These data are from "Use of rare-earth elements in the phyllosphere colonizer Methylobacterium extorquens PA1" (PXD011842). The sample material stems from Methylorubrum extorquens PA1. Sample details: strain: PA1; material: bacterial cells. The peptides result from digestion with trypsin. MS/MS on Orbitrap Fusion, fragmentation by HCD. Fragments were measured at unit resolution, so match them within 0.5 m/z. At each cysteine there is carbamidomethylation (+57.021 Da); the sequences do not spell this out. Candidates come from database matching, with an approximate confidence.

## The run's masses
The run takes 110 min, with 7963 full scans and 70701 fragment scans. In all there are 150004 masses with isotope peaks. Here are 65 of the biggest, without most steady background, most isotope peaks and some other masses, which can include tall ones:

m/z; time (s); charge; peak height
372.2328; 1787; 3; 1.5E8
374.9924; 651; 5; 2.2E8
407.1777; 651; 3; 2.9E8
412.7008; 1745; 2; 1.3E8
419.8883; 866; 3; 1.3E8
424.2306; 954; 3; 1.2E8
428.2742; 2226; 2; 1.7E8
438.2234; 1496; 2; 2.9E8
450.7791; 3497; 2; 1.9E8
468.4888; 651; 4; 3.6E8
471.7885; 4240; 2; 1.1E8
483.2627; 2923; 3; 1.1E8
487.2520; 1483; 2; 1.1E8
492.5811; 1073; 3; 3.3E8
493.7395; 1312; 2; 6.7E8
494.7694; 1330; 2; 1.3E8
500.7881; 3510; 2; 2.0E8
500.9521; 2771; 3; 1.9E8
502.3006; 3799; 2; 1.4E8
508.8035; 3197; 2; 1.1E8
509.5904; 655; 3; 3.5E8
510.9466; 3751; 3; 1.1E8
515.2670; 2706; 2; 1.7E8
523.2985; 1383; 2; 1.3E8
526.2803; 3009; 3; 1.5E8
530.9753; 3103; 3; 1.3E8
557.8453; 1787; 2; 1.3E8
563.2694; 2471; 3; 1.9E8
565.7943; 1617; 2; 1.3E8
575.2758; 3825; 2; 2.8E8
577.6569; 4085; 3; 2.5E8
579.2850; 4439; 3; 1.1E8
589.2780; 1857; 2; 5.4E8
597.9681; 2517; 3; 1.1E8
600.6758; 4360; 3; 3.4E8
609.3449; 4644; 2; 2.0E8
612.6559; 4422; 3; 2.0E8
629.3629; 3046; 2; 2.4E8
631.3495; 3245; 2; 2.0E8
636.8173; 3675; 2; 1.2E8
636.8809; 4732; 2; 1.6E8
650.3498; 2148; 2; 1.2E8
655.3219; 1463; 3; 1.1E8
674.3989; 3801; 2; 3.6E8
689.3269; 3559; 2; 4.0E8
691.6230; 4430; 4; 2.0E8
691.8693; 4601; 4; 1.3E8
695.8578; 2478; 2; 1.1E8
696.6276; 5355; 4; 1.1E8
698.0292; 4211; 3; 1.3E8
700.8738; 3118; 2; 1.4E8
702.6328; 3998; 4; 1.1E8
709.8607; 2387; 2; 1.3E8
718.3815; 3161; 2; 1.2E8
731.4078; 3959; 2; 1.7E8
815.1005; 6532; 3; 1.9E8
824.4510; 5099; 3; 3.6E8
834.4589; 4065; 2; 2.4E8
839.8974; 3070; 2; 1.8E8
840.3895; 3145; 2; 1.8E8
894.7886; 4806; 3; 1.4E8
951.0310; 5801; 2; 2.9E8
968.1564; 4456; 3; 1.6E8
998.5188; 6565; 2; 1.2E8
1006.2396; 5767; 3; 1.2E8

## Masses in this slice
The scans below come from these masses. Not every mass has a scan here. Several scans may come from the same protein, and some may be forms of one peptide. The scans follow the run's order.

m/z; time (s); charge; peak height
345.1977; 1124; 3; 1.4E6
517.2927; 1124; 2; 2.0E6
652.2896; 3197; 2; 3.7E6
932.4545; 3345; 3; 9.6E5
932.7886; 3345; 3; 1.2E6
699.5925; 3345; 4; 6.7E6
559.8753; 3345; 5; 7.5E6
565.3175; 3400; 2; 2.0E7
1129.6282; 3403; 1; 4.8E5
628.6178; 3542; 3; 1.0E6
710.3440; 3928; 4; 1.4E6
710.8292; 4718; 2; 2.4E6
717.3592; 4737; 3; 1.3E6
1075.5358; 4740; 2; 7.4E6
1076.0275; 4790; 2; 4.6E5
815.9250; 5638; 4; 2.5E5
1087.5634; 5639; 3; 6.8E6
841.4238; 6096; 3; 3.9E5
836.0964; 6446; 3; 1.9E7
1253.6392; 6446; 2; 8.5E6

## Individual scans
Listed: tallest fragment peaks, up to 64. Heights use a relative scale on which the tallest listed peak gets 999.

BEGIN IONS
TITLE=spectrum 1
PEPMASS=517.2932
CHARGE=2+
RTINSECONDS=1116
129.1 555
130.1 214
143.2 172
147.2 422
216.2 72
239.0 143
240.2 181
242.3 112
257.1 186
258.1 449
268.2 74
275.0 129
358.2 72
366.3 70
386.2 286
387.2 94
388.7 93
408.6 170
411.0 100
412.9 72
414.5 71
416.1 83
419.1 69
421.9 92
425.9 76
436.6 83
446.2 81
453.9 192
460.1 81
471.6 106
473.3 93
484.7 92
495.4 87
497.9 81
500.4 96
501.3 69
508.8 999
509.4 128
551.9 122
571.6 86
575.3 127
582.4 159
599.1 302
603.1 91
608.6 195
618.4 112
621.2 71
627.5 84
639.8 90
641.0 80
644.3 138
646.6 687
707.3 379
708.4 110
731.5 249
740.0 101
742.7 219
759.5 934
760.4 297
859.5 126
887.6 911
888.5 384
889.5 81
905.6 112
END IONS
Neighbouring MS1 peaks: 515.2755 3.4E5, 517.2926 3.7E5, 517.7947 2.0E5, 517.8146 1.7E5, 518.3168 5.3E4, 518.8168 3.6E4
Top hit: AAFREALQK [0.90]
Peaks accounted for: y1 at 147.2, b2 at 143.2, b5 at 575.3, b6 at 646.6, b7 at 759.5, b8 at 887.6, y1-H2O at 129.1, a6 at 618.4, a7 at 731.5, a8 at 859.5, b4 or y7 2+ at 446.2, prec-H2O 2+ at 508.8, b7 M+1 at 760.4, b8 M+1 at 888.5

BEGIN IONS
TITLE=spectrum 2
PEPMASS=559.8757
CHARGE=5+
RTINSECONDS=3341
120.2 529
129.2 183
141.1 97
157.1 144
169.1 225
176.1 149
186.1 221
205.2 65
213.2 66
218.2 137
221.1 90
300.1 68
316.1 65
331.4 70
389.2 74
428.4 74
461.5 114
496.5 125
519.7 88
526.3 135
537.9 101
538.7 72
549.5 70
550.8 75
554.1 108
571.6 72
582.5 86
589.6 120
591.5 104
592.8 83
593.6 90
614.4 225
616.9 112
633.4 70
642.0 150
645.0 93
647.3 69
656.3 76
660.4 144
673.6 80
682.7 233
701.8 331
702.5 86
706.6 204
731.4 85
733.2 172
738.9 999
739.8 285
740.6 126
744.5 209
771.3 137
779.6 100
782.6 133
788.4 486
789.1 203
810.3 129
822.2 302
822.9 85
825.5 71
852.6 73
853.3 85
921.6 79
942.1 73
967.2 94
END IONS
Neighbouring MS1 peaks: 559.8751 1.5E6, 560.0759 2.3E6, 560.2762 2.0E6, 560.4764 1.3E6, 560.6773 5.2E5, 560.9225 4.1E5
Top hit: ANFTMQFDHYEEVPRGEADKVIAK [0.99]
Peaks accounted for: y2 at 218.2, y3 at 331.4, y6 at 673.6, y7 at 744.5, y13 2+ at 706.6, y14 2+ at 771.3, y15 2+ at 852.6, y18 3+ at 701.8, y20 3+ at 788.4, b2 at 186.1, y1-H2O at 129.2, b2-NH3 at 169.1, b3-NH3 at 316.1, y12 2+ or b16 3+ at 642.0, imm(F) at 120.2

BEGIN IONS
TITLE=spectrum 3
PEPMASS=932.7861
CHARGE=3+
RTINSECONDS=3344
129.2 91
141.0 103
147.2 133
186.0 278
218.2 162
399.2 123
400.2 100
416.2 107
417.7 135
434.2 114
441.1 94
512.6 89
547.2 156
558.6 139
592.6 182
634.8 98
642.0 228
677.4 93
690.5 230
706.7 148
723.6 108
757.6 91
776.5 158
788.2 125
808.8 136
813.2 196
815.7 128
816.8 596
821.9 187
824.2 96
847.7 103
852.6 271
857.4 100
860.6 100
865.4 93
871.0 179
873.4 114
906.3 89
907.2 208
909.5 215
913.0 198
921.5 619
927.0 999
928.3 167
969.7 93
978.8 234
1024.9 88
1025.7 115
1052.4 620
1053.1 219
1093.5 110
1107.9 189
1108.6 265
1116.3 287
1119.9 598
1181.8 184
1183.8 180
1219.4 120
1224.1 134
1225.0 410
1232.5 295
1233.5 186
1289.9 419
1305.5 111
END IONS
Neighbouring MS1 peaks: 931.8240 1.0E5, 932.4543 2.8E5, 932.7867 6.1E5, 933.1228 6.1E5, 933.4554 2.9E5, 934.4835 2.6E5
Relative to scan 2, this peptide measures about 0.99 Da heavier. The peaks in common include scan 2's b2, y2, y13 2+ and y15 2+.
Top hit: ANFTMQ[Deamidated]FDHYEEVPRGEADKVIAK [0.70]; else ANFTMQFDHYEEVPRGEADKVIAK as its M+1 isotope [0.10]
A deamidated peptide is hard to tell from a heavier isotope of the unmodified one.
Peaks accounted for, taking the likeliest candidate: y1 at 147.2, y2 at 218.2, y5 at 558.6, y8 at 873.4, y11 at 1183.8, y11 2+ at 592.6, y12 2+ at 642.0, y13 2+ at 706.7, y15 2+ at 852.6, y16 2+ at 921.5, y17 2+ at 978.8, y18 2+ at 1052.4, y21 2+ at 1232.5, b2 at 186.0, b4 at 434.2, b9 at 1093.5, b19 2+ at 1119.9, b22 2+ at 1289.9, b22 3+ at 860.6, b4-H2O at 416.2, b9 2+ or b5-H2O at 547.2, b21-H2O 2+ or b21-NH3 2+ at 1225.0, prec-H2O 3+ at 927.0

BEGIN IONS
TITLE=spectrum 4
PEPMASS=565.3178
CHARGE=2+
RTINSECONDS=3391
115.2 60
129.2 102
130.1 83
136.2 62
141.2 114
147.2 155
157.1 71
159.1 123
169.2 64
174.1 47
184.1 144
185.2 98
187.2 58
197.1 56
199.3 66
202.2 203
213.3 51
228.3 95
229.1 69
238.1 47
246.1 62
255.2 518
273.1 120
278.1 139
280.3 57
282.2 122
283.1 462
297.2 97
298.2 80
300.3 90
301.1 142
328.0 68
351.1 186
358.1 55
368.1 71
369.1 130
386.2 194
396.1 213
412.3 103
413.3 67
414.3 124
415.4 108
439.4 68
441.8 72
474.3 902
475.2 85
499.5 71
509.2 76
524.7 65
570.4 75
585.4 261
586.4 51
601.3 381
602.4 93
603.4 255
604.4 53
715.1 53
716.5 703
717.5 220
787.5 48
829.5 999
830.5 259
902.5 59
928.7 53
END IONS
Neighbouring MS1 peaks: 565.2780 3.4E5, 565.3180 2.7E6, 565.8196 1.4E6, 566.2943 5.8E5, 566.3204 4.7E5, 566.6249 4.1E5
Top hit: GGSVLLEPVMK [0.99]
Peaks accounted for: y1 at 147.2, y2 at 278.1, y4 at 474.3, y5 at 603.4, y6 at 716.5, y7 at 829.5, y8 at 928.7, b2 at 115.2, b3 at 202.2, b4 at 301.1, b5 at 414.3, y1-H2O at 129.2, y5-H2O at 585.4, b3-H2O at 184.1, b4-H2O at 283.1, a3 at 174.1, a4 at 273.1, y4 M+1 at 475.2, y5 M+1 at 604.4, y6 M+1 at 717.5, y7 M+1 at 830.5

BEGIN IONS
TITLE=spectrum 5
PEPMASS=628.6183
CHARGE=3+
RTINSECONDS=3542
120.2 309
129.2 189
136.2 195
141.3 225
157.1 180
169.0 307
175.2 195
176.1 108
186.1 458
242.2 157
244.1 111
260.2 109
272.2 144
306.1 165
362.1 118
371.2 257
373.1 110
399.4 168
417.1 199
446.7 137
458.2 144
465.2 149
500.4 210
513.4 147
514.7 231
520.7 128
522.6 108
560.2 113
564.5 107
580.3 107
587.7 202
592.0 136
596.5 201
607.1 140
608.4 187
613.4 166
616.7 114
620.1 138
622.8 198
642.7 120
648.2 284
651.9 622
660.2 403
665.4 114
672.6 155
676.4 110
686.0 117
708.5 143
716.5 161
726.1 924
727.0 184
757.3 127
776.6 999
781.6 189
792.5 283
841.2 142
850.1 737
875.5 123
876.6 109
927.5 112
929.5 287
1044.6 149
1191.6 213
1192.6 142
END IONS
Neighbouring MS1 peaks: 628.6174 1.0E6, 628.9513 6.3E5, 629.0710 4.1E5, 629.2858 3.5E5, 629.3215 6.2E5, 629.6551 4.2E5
Top hit: ANFTMQFDHYEEVPR [0.99]
Peaks accounted for: y1 at 175.2, y2 at 272.2, y3 at 371.2, y4 at 500.4, y6 at 792.5, y7 at 929.5, y7 2+ at 465.2, y8 at 1044.6, y9 at 1191.6, y9 2+ at 596.5, y10 2+ at 660.2, y11 2+ at 726.1, y12 2+ at 776.6, y13 2+ at 850.1, b2 at 186.1, b12 2+ at 757.3, y1-H2O at 157.1, b4-NH3 at 417.1, b6-NH3 at 676.4, prec-H2O 3+ at 622.8, imm(F) at 120.2, imm(Y) at 136.2, y9 M+1 at 1192.6

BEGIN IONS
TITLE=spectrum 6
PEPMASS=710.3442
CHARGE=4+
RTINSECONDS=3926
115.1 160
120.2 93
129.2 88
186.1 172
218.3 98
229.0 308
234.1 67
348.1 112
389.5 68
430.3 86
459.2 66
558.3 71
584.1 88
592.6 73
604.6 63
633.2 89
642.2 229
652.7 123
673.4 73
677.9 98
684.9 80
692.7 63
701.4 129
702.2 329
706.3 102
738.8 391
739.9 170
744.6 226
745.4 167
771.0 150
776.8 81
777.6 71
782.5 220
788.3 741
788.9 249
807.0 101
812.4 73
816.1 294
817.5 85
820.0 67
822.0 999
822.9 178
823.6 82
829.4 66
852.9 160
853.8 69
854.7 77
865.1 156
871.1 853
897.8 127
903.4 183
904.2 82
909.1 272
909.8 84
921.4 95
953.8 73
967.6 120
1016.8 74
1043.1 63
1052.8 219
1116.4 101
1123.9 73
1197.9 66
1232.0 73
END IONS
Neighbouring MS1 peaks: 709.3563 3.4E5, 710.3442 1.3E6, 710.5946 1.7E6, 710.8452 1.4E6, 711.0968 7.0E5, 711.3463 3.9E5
Relative to scan 2, the neutral mass is about 43.01 Da heavier. Recurring here: scan 2's y2, y6, y7, y14 2+, y15 2+, y18 3+ and y20 3+. Shifted by that mass: that scan's b2 to 229.0.
Top hit: [Carbamyl]-ANFTMQFDHYEEVPRGEADKVIAK [0.80]
Peaks accounted for: y2 at 218.3, y4 at 430.3, y5 at 558.3, y6 at 673.4, y7 at 744.6, y11 2+ at 592.6, y12 2+ at 642.2, y14 2+ at 771.0, y15 2+ at 852.9, y16 2+ at 921.4, y18 3+ at 702.2, y19 2+ at 1116.4, y20 3+ at 788.3, y21 2+ at 1232.0, y21 3+ at 822.0, y22 3+ at 871.1, y23 3+ at 909.1, b1 at 115.1, b2 at 229.0, y1-H2O at 129.2, y12-H2O 2+ at 633.2, y18-H2O 2+ at 1043.1, b4-H2O at 459.2, a3 at 348.1, imm(F) at 120.2

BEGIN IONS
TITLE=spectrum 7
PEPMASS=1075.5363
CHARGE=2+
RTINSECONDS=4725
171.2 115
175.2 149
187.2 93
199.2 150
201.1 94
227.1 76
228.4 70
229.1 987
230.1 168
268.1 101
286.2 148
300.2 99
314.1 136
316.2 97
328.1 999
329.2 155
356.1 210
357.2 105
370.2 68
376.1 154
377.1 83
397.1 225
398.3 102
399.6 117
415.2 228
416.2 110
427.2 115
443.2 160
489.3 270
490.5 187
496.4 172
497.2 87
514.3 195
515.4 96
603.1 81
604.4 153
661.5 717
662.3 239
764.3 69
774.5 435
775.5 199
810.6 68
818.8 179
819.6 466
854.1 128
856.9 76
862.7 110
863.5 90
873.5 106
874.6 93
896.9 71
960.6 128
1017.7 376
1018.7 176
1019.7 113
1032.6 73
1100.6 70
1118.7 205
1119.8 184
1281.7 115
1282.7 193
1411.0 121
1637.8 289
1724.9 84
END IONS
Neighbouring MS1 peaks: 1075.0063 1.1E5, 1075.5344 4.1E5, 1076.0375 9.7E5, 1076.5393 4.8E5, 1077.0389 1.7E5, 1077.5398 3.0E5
Top hit: VEVVSPEEYTGSVIGDLNSR [0.99]
Peaks accounted for: y1 at 175.2, y3 at 376.1, y4 at 489.3, y5 at 604.4, y6 at 661.5, y7 at 774.5, y8 at 873.5, y9 at 960.6, y10 at 1017.7, y11 at 1118.7, y12 at 1281.7, y15 2+ at 818.8, y16 2+ at 862.7, b2 at 229.1, b3 at 328.1, b4 at 427.2, b5 at 514.3, b9 at 1032.6, y11-H2O at 1100.6, b5-H2O at 496.4, a2 at 201.1, a3 at 300.2, y6 M+1 at 662.3, y7 M+1 at 775.5, y10 M+1 at 1018.7, y11 M+1 at 1119.8

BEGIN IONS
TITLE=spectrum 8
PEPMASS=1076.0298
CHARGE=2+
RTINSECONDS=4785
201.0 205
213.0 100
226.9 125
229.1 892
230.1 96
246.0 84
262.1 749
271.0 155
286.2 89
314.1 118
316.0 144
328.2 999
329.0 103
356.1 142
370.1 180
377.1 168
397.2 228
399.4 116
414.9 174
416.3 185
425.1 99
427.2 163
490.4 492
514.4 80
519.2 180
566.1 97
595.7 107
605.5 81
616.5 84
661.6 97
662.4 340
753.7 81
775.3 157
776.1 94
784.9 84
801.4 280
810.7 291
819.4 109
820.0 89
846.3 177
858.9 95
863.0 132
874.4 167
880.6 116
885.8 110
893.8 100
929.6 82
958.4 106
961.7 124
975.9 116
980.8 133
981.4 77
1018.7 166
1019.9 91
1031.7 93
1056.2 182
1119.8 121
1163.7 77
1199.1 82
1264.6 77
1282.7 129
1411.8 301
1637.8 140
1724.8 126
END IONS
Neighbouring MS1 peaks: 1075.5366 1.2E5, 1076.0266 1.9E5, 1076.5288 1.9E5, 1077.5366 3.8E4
Relative to scan 7, this peptide measures about 0.99 Da heavier. Shared peaks include that scan's b2, b3, b4, b5 and y16 2+.
Top hit: VEVVSPEEYTGSVIGDLN[Deamidated]SR [0.99]
Peaks accounted for: y2 at 262.1, y3 at 377.1, y4 at 490.4, y6 at 662.4, y7 at 775.3, y8 at 874.4, y10 at 1018.7, y11 at 1119.8, y12 at 1282.7, y13 at 1411.8, y15 at 1637.8, y15 2+ at 819.4, y16 at 1724.8, y16 2+ at 863.0, b2 at 229.1, b3 at 328.2, b4 at 427.2, b5 at 514.4, y12-H2O at 1264.6, a2 at 201.0, y9 or y18 2+ at 961.7

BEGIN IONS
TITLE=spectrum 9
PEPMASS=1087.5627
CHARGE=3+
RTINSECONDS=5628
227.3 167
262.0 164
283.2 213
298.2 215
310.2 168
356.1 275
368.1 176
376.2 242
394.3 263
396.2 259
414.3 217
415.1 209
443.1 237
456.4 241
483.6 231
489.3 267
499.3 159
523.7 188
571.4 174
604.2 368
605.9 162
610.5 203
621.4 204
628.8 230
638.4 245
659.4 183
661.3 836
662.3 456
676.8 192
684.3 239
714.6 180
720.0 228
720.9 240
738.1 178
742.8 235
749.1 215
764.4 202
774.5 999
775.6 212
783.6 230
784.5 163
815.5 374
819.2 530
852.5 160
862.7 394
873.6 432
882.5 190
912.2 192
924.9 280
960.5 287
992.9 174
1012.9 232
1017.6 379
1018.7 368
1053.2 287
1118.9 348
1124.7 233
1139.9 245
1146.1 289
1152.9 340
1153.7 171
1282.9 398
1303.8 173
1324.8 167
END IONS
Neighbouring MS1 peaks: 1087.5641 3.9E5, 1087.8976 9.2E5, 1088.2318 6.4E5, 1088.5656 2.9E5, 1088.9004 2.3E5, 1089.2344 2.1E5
Against scan 7, this peptide measures about 1110.61 Da heavier. The peaks in common include that scan's y6, y7, y8, y9, y10, y11, y15 2+ and y16 2+.
Top hit: GGSVLLEPVMKVEVVSPEEYTGSVIGDLNSR [0.99]
Peaks accounted for: y2 at 262.0, y3 at 376.2, y4 at 489.3, y5 at 604.2, y6 at 661.3, y7 at 774.5, y8 at 873.6, y9 at 960.5, y10 at 1017.6, y11 at 1118.9, y15 2+ at 819.2, y16 2+ at 862.7, y21 2+ at 1139.9, b5 at 414.3, b9 at 852.5, b12 2+ at 605.9, b14 2+ at 720.0, b4-H2O at 283.2, b5-H2O at 396.2, b7-H2O at 638.4, a6 at 499.3, y17 2+ or y25 3+ at 912.2, y6 M+1 at 662.3, y7 M+1 at 775.6

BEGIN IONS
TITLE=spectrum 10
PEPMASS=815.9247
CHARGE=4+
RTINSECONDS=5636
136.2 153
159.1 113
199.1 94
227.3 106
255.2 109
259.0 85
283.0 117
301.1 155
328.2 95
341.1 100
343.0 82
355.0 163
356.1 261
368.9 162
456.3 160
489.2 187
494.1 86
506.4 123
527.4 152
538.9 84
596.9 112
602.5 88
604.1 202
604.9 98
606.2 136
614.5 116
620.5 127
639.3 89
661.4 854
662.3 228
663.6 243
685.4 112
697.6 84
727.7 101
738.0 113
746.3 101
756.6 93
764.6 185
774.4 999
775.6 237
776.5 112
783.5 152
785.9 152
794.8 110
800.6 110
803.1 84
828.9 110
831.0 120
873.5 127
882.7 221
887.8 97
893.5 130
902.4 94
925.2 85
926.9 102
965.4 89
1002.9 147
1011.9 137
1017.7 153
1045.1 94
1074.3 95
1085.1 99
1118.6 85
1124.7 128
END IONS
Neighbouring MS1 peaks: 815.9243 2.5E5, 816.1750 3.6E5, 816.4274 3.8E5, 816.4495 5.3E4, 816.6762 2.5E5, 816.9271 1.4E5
The same neutral mass as scan 9, at another charge and at about the same time. Shared peaks include scan 9's y4, y5, y6, y7, y8 and y11.
Top hit: GGSVLLEPVMKVEVVSPEEYTGSVIGDLNSR [0.90]
Peaks accounted for: y4 at 489.2, y5 at 604.1, y6 at 661.4, y7 at 774.4, y8 at 873.5, y11 at 1118.6, b4 at 301.1, b6 at 527.4, b4-H2O at 283.0, y10 or y19-NH3 2+ at 1017.7, imm(Y) at 136.2, y6 M+1 at 662.3, y7 M+1 at 775.6

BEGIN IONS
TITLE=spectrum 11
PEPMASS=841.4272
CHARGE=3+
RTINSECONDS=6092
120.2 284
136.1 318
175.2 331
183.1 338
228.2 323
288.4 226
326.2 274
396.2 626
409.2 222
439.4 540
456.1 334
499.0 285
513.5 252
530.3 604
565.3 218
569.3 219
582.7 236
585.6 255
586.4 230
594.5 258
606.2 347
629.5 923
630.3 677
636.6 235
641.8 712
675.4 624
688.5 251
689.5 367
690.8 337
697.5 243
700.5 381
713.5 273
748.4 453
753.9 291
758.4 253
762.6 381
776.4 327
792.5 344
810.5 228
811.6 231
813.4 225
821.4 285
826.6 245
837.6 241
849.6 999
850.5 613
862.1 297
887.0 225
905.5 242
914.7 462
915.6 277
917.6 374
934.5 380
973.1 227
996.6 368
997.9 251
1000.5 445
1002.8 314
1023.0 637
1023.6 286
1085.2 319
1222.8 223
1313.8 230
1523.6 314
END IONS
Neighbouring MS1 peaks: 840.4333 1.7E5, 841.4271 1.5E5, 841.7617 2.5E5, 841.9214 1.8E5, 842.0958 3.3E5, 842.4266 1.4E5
Top hit: GNANVINAM[Oxidation]VPLANMFGYVNQLR [0.95]
Peaks accounted for: y1 at 175.2, y2 at 288.4, y4 at 530.3, y5 at 629.5, y6 at 792.5, y7 at 849.6, y8 at 996.6, y8 2+ at 499.0, y12 2+ at 713.5, y14 2+ at 811.6, b5 at 456.1, b6 at 569.3, b10 at 1000.5, b12 2+ at 606.2, b13 2+ at 641.8, b16 2+ at 837.6, b14-H2O 2+ at 689.5, imm(F) at 120.2, imm(Y) at 136.1, y7 M+1 at 850.5

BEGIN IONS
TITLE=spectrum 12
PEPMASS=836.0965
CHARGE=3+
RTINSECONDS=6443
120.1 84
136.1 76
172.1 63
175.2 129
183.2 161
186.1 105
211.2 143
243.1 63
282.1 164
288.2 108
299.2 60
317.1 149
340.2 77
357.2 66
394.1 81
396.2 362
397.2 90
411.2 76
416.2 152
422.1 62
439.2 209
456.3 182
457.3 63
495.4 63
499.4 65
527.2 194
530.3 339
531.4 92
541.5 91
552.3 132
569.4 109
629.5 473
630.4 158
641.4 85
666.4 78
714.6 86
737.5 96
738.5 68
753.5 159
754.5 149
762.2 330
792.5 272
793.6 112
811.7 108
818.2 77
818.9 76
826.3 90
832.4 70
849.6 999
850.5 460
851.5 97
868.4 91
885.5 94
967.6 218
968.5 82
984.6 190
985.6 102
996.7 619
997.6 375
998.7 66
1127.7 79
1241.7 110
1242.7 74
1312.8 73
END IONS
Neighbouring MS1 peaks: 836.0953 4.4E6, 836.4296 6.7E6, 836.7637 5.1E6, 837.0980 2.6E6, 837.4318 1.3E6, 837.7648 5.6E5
Relative to scan 11, the neutral mass is about 15.99 Da lighter. The peaks in common include that scan's y1, y2, y4, y5, y6, y7, y8 and y14 2+. Shifted by that mass: scan 11's b10 to 984.6.
Top hit: GNANVINAMVPLANMFGYVNQLR [0.99]
Peaks accounted for: y1 at 175.2, y2 at 288.2, y3 at 416.2, y4 at 530.3, y5 at 629.5, y6 at 792.5, y7 at 849.6, y8 at 996.7, y9 at 1127.7, y10 at 1241.7, y11 at 1312.8, y13 2+ at 762.2, y14 2+ at 811.7, b2 at 172.1, b3 at 243.1, b4 at 357.2, b5 at 456.3, b6 at 569.4, b9 at 885.5, b10 at 984.6, b11 2+ at 541.5, b4-NH3 at 340.2, b5-NH3 at 439.2, b6-NH3 at 552.3, b7-NH3 at 666.4, b8-NH3 at 737.5, b10-NH3 at 967.6, imm(F) at 120.1, imm(Y) at 136.1, b5 M+1 at 457.3, y4 M+1 at 531.4, y5 M+1 at 630.4, y6 M+1 at 793.6, y7 M+1 at 850.5, b10-NH3 M+1 at 968.5, b10 M+1 at 985.6, y8 M+1 at 997.6, y10 M+1 at 1242.7

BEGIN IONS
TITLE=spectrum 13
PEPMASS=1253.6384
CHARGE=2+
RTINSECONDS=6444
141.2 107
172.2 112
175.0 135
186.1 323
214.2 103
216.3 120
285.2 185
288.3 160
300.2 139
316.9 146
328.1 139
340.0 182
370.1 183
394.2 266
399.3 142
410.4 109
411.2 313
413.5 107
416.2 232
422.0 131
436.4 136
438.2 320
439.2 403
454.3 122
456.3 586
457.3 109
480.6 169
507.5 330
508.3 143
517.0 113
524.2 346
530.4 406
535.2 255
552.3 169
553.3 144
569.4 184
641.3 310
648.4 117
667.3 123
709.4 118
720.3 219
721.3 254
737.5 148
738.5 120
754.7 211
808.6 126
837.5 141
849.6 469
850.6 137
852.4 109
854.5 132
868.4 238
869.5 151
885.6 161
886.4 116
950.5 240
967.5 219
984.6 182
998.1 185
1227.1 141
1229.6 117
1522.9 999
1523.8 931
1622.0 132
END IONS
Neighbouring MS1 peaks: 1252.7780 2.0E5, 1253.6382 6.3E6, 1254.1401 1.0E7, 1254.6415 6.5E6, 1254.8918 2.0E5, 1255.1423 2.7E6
Same neutral mass as scan 12, in a different charge state and at about the same time. The peaks in common include scan 12's b2, b5, b6, b9, b10, y2, y4 and y7.
Top hit: GNANVINAMVPLANMFGYVNQLR [0.99]
Peaks accounted for: y2 at 288.3, y4 at 530.4, y7 at 849.6, y13 at 1522.9, y14 at 1622.0, b2 at 172.2, b5 at 456.3, b6 at 569.4, b9 at 885.6, b10 at 984.6, y3-NH3 at 399.3, b5-H2O at 438.2, b5-NH3 at 439.2, b6-NH3 at 552.3, b8-NH3 at 737.5, b9-NH3 at 868.4, b10-NH3 at 967.5, b5 M+1 at 457.3, y7 M+1 at 850.6, b9-NH3 M+1 at 869.5, b9 M+1 at 886.4, y13 M+1 at 1523.8

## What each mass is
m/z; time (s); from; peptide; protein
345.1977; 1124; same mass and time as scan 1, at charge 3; AAFREALQK; fusA
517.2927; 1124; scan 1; AAFREALQK; fusA
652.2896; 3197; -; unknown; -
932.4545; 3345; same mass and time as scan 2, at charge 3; ANFTMQFDHYEEVPRGEADKVIAK; fusA
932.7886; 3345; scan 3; ANFTMQ[Deamidated]FDHYEEVPRGEADKVIAK (uncertain); fusA
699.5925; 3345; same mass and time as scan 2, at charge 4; ANFTMQFDHYEEVPRGEADKVIAK; fusA
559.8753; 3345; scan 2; ANFTMQFDHYEEVPRGEADKVIAK; fusA
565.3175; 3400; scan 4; GGSVLLEPVMK; fusA
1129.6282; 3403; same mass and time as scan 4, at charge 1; GGSVLLEPVMK; fusA
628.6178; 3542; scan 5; ANFTMQFDHYEEVPR; fusA
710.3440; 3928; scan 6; [Carbamyl]-ANFTMQFDHYEEVPRGEADKVIAK (uncertain); fusA, if the peptide is right
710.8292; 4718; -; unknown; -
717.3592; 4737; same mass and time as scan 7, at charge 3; VEVVSPEEYTGSVIGDLNSR; fusA
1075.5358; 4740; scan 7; VEVVSPEEYTGSVIGDLNSR; fusA
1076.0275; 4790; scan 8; VEVVSPEEYTGSVIGDLN[Deamidated]SR; fusA
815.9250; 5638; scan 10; GGSVLLEPVMKVEVVSPEEYTGSVIGDLNSR; fusA
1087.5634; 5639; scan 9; GGSVLLEPVMKVEVVSPEEYTGSVIGDLNSR; fusA
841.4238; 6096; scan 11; GNANVINAM[Oxidation]VPLANMFGYVNQLR; fusA
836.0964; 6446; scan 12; GNANVINAMVPLANMFGYVNQLR; fusA
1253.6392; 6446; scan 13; GNANVINAMVPLANMFGYVNQLR; fusA

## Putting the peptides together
- Scans 1, 2, 3, 4, 5, 7, 8, 9, 10, 11, 12 and 13: 7 peptides of Elongation factor G (fusA, A9W4P8, Methylorubrum extorquens). These scans cover residues 587-626, 637-659 and 666-689 of its 691 residues. Scan 6 may belong here too.